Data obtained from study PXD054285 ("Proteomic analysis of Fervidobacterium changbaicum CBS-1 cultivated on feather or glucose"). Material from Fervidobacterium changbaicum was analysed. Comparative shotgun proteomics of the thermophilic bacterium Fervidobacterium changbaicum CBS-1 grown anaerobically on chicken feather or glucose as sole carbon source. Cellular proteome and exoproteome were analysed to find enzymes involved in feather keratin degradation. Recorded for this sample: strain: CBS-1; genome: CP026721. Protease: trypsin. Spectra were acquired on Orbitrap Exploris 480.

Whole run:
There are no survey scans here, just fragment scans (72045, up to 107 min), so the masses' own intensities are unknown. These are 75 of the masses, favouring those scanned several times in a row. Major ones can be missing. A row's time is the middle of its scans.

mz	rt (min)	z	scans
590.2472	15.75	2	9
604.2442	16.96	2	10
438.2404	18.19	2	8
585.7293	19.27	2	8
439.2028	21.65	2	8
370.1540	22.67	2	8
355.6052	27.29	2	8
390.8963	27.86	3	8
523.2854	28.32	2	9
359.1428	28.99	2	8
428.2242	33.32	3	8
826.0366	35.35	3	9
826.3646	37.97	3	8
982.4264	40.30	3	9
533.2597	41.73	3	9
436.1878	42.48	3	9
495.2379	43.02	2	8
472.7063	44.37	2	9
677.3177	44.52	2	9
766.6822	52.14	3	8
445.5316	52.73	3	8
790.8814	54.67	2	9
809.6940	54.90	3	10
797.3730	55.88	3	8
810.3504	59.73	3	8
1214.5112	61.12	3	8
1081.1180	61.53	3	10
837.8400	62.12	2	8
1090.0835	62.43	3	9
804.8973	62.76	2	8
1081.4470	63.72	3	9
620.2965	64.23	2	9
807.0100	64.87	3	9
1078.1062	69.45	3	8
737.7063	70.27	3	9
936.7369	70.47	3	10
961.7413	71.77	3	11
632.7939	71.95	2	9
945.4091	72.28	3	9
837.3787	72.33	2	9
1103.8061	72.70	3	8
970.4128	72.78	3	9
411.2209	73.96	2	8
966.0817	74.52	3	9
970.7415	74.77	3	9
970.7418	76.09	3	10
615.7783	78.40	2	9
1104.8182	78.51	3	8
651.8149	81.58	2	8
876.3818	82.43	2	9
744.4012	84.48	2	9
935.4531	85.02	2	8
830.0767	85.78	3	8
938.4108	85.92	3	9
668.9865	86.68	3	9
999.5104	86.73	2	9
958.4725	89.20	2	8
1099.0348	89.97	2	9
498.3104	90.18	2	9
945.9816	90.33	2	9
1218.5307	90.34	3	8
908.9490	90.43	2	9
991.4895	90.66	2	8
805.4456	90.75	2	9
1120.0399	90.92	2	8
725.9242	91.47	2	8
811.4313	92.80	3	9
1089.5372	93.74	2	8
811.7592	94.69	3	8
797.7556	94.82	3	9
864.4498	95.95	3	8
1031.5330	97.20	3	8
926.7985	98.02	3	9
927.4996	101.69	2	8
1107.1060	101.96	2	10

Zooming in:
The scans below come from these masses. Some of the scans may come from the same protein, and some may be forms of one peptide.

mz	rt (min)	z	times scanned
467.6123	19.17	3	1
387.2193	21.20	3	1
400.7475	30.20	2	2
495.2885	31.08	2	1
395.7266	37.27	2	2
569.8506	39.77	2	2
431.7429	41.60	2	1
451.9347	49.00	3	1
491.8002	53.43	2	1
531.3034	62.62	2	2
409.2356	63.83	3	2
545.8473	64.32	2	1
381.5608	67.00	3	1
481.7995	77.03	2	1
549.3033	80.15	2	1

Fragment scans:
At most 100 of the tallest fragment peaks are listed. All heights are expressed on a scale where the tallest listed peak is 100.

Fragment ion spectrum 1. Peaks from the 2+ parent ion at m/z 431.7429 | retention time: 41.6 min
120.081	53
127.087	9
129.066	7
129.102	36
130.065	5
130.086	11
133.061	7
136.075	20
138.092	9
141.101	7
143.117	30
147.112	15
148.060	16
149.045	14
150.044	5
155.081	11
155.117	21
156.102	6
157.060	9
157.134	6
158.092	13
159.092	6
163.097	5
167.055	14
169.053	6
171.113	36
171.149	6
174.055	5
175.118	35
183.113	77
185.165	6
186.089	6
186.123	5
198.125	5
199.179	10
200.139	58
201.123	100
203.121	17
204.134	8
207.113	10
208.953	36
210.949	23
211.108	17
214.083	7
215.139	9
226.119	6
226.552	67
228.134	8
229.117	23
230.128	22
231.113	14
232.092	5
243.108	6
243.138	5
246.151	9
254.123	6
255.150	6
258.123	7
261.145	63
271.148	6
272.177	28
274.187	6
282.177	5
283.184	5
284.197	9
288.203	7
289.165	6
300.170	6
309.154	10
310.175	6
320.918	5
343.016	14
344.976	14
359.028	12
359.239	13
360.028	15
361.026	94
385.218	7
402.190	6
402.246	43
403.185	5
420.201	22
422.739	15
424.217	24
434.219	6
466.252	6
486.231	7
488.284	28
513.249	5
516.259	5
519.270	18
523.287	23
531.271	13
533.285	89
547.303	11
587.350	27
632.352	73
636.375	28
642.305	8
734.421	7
Interpretation: QFVEIAR 85%
Protein: Sugar ABC transporter ATP-binding protein (CBS1_05970, A0ABX5QT25)
Ions assigned: Imm-F (120.081), y1 (175.118), y4 (488.284), y5 (587.350), precursor-H2O²⁺ (422.739), y1-NH3 (158.092), y3 (359.239), b4-H2O (486.231), b2-H2O (258.123), y6 (734.421)

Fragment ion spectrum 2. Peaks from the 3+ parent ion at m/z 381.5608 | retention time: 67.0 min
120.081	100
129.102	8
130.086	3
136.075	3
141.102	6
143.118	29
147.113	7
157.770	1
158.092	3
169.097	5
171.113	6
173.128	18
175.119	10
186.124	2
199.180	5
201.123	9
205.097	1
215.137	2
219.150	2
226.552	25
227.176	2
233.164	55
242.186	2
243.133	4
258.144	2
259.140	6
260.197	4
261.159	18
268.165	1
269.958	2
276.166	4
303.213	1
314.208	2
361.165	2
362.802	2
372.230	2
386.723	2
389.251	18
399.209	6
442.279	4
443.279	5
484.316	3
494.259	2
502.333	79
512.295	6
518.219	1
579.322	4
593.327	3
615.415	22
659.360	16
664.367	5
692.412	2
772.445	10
Interpretation: GISIIFISHR 99%
Protein: Sugar ABC transporter ATP-binding protein (CBS1_05970, A0ABX5QT25)
Ions assigned: Imm-F (120.081), a2 (143.118), y5 (659.360), y1 (175.119), y6 (772.445), b2 (171.113), y3 (399.209), y4 (512.295), b5 (484.316), y1-NH3 (158.092), b3 (258.144), int(ISI) (314.208), y6²⁺ (386.723)

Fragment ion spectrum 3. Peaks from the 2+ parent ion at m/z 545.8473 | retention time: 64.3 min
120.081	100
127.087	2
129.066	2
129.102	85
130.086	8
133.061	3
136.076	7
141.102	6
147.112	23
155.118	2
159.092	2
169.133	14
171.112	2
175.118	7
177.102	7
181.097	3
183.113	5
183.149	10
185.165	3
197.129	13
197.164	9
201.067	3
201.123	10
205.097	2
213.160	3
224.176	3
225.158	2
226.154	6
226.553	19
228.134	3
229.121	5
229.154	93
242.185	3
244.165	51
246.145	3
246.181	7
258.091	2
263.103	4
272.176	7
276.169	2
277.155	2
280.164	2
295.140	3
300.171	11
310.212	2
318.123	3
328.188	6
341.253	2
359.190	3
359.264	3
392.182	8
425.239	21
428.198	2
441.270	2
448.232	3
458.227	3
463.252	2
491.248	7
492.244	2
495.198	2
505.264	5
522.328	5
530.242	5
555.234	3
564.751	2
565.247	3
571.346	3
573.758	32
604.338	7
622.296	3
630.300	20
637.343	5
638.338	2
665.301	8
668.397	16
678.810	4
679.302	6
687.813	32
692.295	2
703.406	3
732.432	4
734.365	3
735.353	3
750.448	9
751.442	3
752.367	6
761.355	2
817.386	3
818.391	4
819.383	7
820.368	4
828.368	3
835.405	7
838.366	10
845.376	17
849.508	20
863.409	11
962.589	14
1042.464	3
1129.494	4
Interpretation: KLVLDYLVK 99%
Protein: Sugar ABC transporter ATP-binding protein (CBS1_05970, A0ABX5QT25)
Ions assigned: y2-NH3 (229.154), y1-H2O (129.102), y1 (147.112), y7 (849.508), y8 (962.589), y6 (750.448), y1-NH3 (130.086), int(LDY) (392.182), int(VLDY) (491.248), y2 (246.181), Imm-Y (136.076), int(VLD) (328.188), int(LDYL) (505.264), y4 (522.328), b6 (732.432), b2-H2O (224.176), b2 (242.185), y3 (359.264), b2-NH3 (225.158), b3 (341.253), int(LVLD) (441.270)

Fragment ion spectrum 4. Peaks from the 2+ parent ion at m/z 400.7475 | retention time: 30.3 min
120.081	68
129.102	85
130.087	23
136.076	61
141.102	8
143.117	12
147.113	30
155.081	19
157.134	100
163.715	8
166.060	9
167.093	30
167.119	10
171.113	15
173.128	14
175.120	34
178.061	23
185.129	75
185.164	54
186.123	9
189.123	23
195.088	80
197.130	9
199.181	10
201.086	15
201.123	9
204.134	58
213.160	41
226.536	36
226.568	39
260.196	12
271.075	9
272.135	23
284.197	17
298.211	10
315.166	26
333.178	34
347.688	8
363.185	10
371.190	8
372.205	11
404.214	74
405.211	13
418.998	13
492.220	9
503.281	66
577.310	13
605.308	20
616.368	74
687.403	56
Interpretation: IAIVAEGK 99%
Protein: Sugar ABC transporter ATP-binding protein (CBS1_05970, A0ABX5QT25)
Ions assigned: a2 (157.134), y1-H2O (129.102), b2 (185.129), y6 (616.368), y4 (404.214), y5 (503.281), y2 (204.134), y7 (687.403), int(IV-CO) (185.164), int(IV) (213.160), y3 (333.178), y1 (147.113), y3-H2O (315.166), y1-NH3 (130.087), int(AIV) (284.197), int(AE) (201.086), int(VA) (171.113), int(VA-CO) (143.117), b3 (298.211), b2-H2O (167.119), y2-H2O (186.123)

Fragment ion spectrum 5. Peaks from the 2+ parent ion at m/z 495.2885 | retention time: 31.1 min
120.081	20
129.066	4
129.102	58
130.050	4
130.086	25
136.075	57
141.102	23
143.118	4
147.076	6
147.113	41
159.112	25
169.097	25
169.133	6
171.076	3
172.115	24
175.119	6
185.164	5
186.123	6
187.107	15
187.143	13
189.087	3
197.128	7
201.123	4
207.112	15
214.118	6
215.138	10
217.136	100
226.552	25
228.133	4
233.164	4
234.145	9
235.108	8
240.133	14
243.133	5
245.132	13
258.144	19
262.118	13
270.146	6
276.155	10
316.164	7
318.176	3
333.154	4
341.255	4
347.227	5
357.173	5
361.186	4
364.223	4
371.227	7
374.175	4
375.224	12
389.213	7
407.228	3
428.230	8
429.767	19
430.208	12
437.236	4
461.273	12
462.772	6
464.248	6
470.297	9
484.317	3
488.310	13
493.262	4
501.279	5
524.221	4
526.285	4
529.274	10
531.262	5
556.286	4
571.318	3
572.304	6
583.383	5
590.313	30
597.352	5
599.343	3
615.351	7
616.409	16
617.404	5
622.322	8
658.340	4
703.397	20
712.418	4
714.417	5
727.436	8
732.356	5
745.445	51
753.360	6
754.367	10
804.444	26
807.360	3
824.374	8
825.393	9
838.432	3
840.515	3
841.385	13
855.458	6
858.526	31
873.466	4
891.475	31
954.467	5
Interpretation: MIEKLVQ[+0.9840]K 75%
Ions assigned: a2 (217.136), y1-H2O (129.102), y6 (745.445), y1 (147.113), y7 (858.526), y1-NH3 (130.086), y2-H2O (258.144), y7²⁺ (429.767), y5 (616.409), b2 (245.132), y4 (488.310), y3 (375.224), y2 (276.155), y4-H2O (470.297), y6-H2O (727.436), b5 (615.351), int(IEK) (371.227), b6 (714.417), b5-H2O (597.352), y6-H2O²⁺ (364.223), int(KLV) (341.255), b3 (374.175), y7-H2O (840.515)

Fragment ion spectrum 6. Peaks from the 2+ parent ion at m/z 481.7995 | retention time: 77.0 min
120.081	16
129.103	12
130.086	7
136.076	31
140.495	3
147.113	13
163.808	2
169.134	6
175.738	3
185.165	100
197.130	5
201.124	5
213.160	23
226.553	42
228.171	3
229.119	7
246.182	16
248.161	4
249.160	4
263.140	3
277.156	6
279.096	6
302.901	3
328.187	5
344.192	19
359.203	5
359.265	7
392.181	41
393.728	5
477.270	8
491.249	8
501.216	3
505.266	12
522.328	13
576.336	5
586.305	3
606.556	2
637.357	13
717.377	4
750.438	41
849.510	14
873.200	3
Relative to scan 3, this peptide measures about 128.10 Da lighter. The peaks in common include scan 3's y1, y2, y3, y4, y6 and y7. Moved by the same mass: that scan's b3 to 213.160 (b2 here).
Interpretation: LVLDYLVK 99%
Protein: Sugar ABC transporter ATP-binding protein (CBS1_05970, A0ABX5QT25)
Ions assigned: a2 (185.165), int(LDY) (392.181), y6 (750.438), Imm-Y (136.076), b2 (213.160), y2 (246.182), y7 (849.510), y5 (637.357), y4 (522.328), y1 (147.113), int(LDYL) (505.266), y1-H2O (129.103), int(VLDY) (491.249), int(LD) (229.119), y1-NH3 (130.086), y3 (359.265), int(YL) (277.156), int(DY) (279.096), int(LD-CO) (201.124), int(VLD) (328.187), int(YL-CO) (249.160), y2-H2O (228.171)

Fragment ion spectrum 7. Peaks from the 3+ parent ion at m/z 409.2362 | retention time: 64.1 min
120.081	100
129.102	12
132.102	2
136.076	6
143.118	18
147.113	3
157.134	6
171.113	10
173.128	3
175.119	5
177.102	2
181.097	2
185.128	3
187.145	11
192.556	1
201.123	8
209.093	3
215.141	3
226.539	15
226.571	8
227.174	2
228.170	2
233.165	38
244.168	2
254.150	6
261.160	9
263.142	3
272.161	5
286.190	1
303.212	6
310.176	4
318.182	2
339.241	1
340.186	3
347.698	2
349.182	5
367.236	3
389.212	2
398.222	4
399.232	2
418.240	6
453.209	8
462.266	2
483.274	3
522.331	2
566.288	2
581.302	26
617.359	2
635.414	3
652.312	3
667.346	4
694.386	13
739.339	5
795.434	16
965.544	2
Interpretation: FLGLTIYDRK 99%
Protein: Sugar ABC transporter ATP-binding protein (CBS1_05970, A0ABX5QT25)
Ions assigned: Imm-F (120.081), a2 (233.165), y4 (581.302), int(LG-CO) (143.118), y6 (795.434), y5 (694.386), y1-H2O (129.102), int(LT-CO) (187.145), int(LG) (171.113), b2 (261.160), Imm-Y (136.076), y2 (303.212), y3 (418.240), int(GLT-H2O) (254.150), int(GLT) (272.161), y6²⁺ (398.222), int(LT) (215.141), y1 (147.113), y8²⁺ (483.274), y8 (965.544), b3 (318.182), y5²⁺ (347.698), y6-H2O²⁺ (389.212), y2-NH3 (286.190)

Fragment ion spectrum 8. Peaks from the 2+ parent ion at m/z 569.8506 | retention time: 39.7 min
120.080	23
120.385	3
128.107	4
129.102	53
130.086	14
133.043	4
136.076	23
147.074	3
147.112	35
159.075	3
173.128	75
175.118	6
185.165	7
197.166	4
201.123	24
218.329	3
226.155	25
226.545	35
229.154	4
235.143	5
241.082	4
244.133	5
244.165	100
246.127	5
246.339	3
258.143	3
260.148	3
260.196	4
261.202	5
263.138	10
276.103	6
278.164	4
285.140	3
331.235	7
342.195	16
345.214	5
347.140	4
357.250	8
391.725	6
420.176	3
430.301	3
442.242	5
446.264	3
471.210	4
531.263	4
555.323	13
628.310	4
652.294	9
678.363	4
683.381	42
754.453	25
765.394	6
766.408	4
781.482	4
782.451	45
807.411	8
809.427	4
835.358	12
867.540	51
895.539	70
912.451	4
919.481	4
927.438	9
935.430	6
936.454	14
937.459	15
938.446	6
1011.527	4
Interpretation: RGEVIQVLPK 99%
Protein: Large ribosomal subunit protein uL24 (rplX, A0ABX5QRT7)
Ions assigned: y2 (244.165), b8 (895.539), y1-H2O (129.102), a8 (867.540), b7 (782.451), b6 (683.381), y1 (147.112), a7 (754.453), y2-H2O (226.155), b6²⁺ (342.195), y1-NH3 (130.086), b5 (555.323), y3 (357.250), b7²⁺ (391.725), b4 (442.242), b5²⁺ (278.164)

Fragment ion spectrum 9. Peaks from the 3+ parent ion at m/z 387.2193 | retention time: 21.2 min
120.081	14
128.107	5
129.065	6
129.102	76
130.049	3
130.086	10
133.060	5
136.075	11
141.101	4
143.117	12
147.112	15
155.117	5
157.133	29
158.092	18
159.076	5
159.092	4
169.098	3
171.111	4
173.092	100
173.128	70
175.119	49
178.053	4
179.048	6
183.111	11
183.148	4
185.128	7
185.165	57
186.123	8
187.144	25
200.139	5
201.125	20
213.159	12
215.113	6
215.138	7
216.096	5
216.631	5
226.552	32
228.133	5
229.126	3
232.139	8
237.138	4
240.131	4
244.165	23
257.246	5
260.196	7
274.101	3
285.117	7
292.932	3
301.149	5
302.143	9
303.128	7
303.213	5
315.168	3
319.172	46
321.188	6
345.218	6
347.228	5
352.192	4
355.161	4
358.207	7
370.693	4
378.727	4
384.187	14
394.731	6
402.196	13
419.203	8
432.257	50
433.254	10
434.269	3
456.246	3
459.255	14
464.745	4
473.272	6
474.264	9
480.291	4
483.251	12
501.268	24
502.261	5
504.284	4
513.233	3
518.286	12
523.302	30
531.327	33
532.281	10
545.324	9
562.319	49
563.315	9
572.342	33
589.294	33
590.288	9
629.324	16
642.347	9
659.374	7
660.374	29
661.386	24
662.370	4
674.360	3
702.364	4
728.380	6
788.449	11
Interpretation: KGDTVQVISGR 99%
Protein: Large ribosomal subunit protein uL24 (rplX, A0ABX5QRT7)
Ions assigned: y4 (432.257), y1 (175.119), y3 (319.172), y5 (531.327), b5 (501.268), y1-NH3 (158.092), b6 (629.324), b4-H2O (384.187), b4 (402.196), b5-H2O (483.251), y3-NH3 (302.143), y6-NH3 (642.347), y2 (232.139), b2 (186.123), y6 (659.374), y2-NH3 (215.113), b7 (728.380), y6-H2O²⁺ (321.188), a5 (473.272), y4²⁺ (216.631), b3 (301.149), int(GDT) (274.101), b9-NH3²⁺ (456.246), b6²⁺ (315.168), b2-NH3 (169.098)

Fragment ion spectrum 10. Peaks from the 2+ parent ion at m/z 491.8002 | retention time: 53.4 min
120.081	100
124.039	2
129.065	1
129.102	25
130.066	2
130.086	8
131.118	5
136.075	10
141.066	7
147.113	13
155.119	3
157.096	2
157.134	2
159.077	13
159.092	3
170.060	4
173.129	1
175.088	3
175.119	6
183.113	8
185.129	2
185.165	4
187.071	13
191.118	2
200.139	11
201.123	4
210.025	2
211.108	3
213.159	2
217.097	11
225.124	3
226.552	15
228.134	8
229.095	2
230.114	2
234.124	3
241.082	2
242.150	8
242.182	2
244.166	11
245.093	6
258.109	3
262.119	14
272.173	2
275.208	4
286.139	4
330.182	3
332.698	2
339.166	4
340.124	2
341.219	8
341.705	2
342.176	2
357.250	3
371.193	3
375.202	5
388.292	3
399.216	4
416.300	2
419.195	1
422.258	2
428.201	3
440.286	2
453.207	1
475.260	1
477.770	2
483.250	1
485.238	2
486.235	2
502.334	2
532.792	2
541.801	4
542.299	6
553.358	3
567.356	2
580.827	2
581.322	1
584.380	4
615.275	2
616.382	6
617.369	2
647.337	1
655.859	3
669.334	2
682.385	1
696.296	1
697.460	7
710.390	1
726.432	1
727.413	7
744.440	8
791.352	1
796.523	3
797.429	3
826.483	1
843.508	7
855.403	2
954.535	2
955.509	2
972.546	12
Compared with scan 8, this peptide measures about 156.10 Da lighter. Shared peaks include scan 8's y1, y2 and y3. Shifted by that mass: that scan's b4 to 286.139 (b3 here).
Interpretation: GEVIQVLPK 99%
Protein: Large ribosomal subunit protein uL24 (rplX, A0ABX5QRT7)
Ions assigned: y1-H2O (129.102), b2 (187.071), y1 (147.113), a2 (159.077), y2 (244.166), y1-NH3 (130.086), y6 (697.460), y5 (584.380), b3 (286.139), y7 (796.523), y3 (357.250), y5-NH3 (567.356)
Probably mixed in: FNLQEVQNNLKK, 3+, precursor 492.27. Ions: b2 (262.119), y2 (275.208), b3 (375.202), y3 (388.292), y4 (502.334), y5 (616.382), y6 (744.440), y7 (843.508), y8 (972.546)

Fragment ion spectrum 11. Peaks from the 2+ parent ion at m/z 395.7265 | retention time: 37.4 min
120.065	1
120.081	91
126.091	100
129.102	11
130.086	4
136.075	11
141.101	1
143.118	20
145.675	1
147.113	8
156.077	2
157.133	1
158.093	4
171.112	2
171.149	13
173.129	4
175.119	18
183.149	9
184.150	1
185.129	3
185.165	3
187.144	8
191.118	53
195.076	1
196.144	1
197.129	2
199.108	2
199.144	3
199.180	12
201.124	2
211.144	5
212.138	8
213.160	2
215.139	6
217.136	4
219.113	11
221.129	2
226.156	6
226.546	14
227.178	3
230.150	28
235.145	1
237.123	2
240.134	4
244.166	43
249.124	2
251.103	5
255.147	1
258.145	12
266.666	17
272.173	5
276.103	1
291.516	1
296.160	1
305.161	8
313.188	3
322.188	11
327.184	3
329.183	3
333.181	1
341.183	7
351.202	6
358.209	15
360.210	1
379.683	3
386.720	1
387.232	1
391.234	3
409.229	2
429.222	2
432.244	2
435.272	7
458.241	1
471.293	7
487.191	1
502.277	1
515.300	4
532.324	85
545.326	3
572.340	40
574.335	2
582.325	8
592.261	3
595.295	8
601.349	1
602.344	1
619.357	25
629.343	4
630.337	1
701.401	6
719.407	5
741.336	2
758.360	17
Interpretation: AFTLNPK 99%
Protein: Sugar ABC transporter ATP-binding protein (CBS1_05970, A0ABX5QT25)
Ions assigned: Imm-F (120.081), a2 (191.118), y2 (244.166), y5 (572.340), y3 (358.209), y1-H2O (129.102), b2 (219.113), y1 (147.113), y4 (471.293), y3-NH3 (341.183), y2-H2O (226.156), y6-H2O (701.401), y6-H2O²⁺ (351.202), y6 (719.407), y1-NH3 (130.086), int(TLN) (329.183), y6²⁺ (360.210), precursor-H2O²⁺ (386.720)

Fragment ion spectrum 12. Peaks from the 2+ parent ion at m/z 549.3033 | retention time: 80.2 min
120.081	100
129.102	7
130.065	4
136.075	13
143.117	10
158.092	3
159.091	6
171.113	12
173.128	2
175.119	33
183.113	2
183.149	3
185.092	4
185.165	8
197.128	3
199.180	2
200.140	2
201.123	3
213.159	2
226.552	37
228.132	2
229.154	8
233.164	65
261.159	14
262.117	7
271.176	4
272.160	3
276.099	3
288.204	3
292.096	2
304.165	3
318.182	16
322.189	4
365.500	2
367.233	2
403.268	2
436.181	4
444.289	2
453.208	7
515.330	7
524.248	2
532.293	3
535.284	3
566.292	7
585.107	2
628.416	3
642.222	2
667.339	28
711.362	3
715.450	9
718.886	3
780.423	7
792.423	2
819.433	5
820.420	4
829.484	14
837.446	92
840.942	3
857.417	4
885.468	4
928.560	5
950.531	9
Compared with scan 7, the neutral mass is about 128.09 Da lighter. Shared peaks include that scan's b2 and b3. Moved by the same mass: scan 7's y2 to 175.119 (y1 here), y4 to 453.208 (y3 here), y5 to 566.292 (y4 here), y6 to 667.339 (y5 here), y8 to 837.446 (y7 here).
Interpretation: FLGLTIYDR 99%
Protein: Sugar ABC transporter ATP-binding protein (CBS1_05970, A0ABX5QT25)
Ions assigned: Imm-F (120.081), y7 (837.446), a2 (233.164), y1 (175.119), y5 (667.339), b3 (318.182), b2 (261.159), Imm-Y (136.075), y8 (950.531), y4 (566.292), y6 (780.423), y3 (453.208), y7-H2O (819.433), y3-NH3 (436.181), y7-NH3 (820.420), y1-NH3 (158.092), int(GLT) (272.160)
Probably mixed in: GLVNSLAGVLR, 2+, precursor 549.83. Ions: b2 (171.113), y2 (288.204), y4 (444.289), y5 (515.330), y6 (628.416), y8 (829.484), y9 (928.560)

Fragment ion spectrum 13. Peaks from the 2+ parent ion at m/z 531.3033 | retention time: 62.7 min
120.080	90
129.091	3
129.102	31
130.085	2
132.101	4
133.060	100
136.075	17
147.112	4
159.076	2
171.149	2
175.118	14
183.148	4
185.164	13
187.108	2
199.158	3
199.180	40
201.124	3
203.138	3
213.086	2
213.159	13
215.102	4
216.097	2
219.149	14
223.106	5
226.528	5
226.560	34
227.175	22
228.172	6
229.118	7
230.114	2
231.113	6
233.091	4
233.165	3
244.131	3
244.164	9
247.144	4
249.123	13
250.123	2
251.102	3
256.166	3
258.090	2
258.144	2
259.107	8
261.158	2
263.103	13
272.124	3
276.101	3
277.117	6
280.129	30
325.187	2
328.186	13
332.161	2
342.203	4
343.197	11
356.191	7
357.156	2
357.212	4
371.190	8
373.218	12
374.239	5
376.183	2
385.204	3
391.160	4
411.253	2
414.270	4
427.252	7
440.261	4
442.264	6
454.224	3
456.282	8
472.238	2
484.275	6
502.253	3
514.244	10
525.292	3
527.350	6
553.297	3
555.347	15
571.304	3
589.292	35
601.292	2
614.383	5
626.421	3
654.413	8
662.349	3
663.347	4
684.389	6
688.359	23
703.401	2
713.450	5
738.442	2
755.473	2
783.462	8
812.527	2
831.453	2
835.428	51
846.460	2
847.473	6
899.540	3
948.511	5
Interpretation: LLFVSEPTR 99%
Protein: Sugar ABC transporter ATP-binding protein (CBS1_05970, A0ABX5QT25)
Ions assigned: Imm-F (120.080), y7 (835.428), a2 (199.180), y5 (589.292), y6 (688.359), b2 (227.175), y1 (175.118), y3 (373.218), y3-NH3 (356.191), b3 (374.239), y8 (948.511)

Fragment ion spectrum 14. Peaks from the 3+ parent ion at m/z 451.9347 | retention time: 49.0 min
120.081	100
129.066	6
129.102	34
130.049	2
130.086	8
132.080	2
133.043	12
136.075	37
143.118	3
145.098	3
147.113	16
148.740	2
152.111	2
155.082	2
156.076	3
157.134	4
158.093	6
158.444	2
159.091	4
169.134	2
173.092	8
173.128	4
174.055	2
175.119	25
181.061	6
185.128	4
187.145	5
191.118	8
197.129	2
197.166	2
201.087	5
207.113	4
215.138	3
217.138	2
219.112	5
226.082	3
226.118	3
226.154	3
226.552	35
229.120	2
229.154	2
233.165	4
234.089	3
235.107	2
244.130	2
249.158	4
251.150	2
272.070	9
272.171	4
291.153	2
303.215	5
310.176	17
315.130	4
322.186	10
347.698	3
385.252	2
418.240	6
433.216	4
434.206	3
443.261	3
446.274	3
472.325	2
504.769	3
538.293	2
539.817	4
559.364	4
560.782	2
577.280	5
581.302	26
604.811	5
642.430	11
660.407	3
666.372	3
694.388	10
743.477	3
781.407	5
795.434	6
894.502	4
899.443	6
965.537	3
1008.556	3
Relative to scan 7, the neutral mass is about 128.10 Da heavier. Recurring here: that scan's y1, y2, y3, y4, y5, y5²⁺, y6 and y8. Moved by the same mass: scan 7's b3 to 446.274 (b4 here).
Interpretation: KFLGLTIYDRK 99%
Protein: Sugar ABC transporter ATP-binding protein (CBS1_05970, A0ABX5QT25)
Ions assigned: Imm-F (120.081), Imm-Y (136.075), y1-H2O (129.102), y4 (581.302), y1 (147.113), y5 (694.388), y1-NH3 (130.086), y3 (418.240), y6 (795.434), int(LT-CO) (187.145), y2 (303.215), b5 (559.364), y9²⁺ (539.817), b6 (660.407), y8 (965.537), int(LT) (215.138), y5²⁺ (347.698), b4 (446.274), y4²⁺ (291.153), int(LT-H2O) (197.129), y2²⁺ (152.111)

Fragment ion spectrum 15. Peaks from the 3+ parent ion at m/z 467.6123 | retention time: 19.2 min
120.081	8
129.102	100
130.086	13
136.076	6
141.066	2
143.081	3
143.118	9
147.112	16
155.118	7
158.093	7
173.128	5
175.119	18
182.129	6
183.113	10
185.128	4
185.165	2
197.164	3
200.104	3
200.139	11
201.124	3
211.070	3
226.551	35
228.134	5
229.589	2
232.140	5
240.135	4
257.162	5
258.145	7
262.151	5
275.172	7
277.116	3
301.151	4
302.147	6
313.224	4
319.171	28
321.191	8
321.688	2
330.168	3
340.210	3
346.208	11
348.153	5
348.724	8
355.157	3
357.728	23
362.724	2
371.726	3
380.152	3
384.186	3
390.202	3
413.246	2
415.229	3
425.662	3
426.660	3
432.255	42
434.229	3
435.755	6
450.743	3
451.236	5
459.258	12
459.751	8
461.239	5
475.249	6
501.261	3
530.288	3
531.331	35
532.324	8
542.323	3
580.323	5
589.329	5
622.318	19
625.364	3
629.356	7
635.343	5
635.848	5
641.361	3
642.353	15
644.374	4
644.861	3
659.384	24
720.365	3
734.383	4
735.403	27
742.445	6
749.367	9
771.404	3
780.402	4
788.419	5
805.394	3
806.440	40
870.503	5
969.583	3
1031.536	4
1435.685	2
Relative to scan 9, this peptide measures about 241.18 Da heavier. Recurring here: that scan's y1, y2, y3, y4, y5 and y6. Moved by the same mass, divided by the ion's charge: that scan's b3 to 542.323 (b5 here), b5 to 742.445 (b7 here), b6 to 870.503 (b8 here), b6²⁺ to 435.755 (b8²⁺ here).
Interpretation: IKKGDTVQVISGR 99%
Protein: Large ribosomal subunit protein uL24 (rplX, A0ABX5QRT7)
Ions assigned: y4 (432.255), y5 (531.331), y3 (319.171), y6 (659.384), y1 (175.119), y6-NH3 (642.353), y6-H2O²⁺ (321.191), int(ISG) (258.145), y1-NH3 (158.093), y3-NH3 (302.147), b7 (742.445), b8²⁺ (435.755), b8 (870.503), y11²⁺ (580.323), y5-H2O²⁺ (257.162), y2 (232.140), y12²⁺ (644.374), int(KGD) (301.151), y10 (1031.536), int(ISG-H2O) (240.135), b5 (542.323), y4-NH3 (415.229), b7²⁺ (371.726), b6-H2O (625.364), b9 (969.583), b7-H2O²⁺ (362.724)
Probably mixed in: KAIFEAQK, 2+, precursor 467.77. Ions: y1 (147.112), b2 (200.139), y2 (275.172), b3 (313.224), y3 (346.208), y4 (475.249), y5 (622.318), y6 (735.403), y7 (806.440)

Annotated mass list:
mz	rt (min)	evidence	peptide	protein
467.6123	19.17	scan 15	IKKGDTVQVISGR	rplX
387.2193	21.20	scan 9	KGDTVQVISGR	rplX
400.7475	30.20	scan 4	IAIVAEGK	Sugar ABC transporter ATP-binding protein (A0ABX5QT25)
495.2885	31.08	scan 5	MIEKLVQ[+0.9840]K (uncertain)	-
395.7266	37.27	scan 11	AFTLNPK	Sugar ABC transporter ATP-binding protein (A0ABX5QT25)
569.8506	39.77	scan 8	RGEVIQVLPK	rplX
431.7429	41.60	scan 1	QFVEIAR	Sugar ABC transporter ATP-binding protein (A0ABX5QT25)
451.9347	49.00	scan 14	KFLGLTIYDRK	Sugar ABC transporter ATP-binding protein (A0ABX5QT25)
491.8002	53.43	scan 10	GEVIQVLPK	rplX
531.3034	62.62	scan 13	LLFVSEPTR	Sugar ABC transporter ATP-binding protein (A0ABX5QT25)
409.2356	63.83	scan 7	FLGLTIYDRK	Sugar ABC transporter ATP-binding protein (A0ABX5QT25)
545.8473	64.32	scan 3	KLVLDYLVK	Sugar ABC transporter ATP-binding protein (A0ABX5QT25)
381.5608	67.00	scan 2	GISIIFISHR	Sugar ABC transporter ATP-binding protein (A0ABX5QT25)
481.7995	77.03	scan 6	LVLDYLVK	Sugar ABC transporter ATP-binding protein (A0ABX5QT25)
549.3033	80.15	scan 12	FLGLTIYDR	Sugar ABC transporter ATP-binding protein (A0ABX5QT25)

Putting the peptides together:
- Scans 1, 2, 3, 4, 6, 7, 11, 12, 13 and 14: 10 peptides of Sugar ABC transporter ATP-binding protein (CBS1_05970, A0ABX5QT25). These scans cover residues 167-173, 211-220, 391-401, 441-456, 464-472 and 498-505 of its 534 residues.
- Scans 8, 9, 10 and 15: 4 peptides of Large ribosomal subunit protein uL24 (rplX, A0ABX5QRT7). These scans cover residues 5-17 and 22-31 of its 107 residues.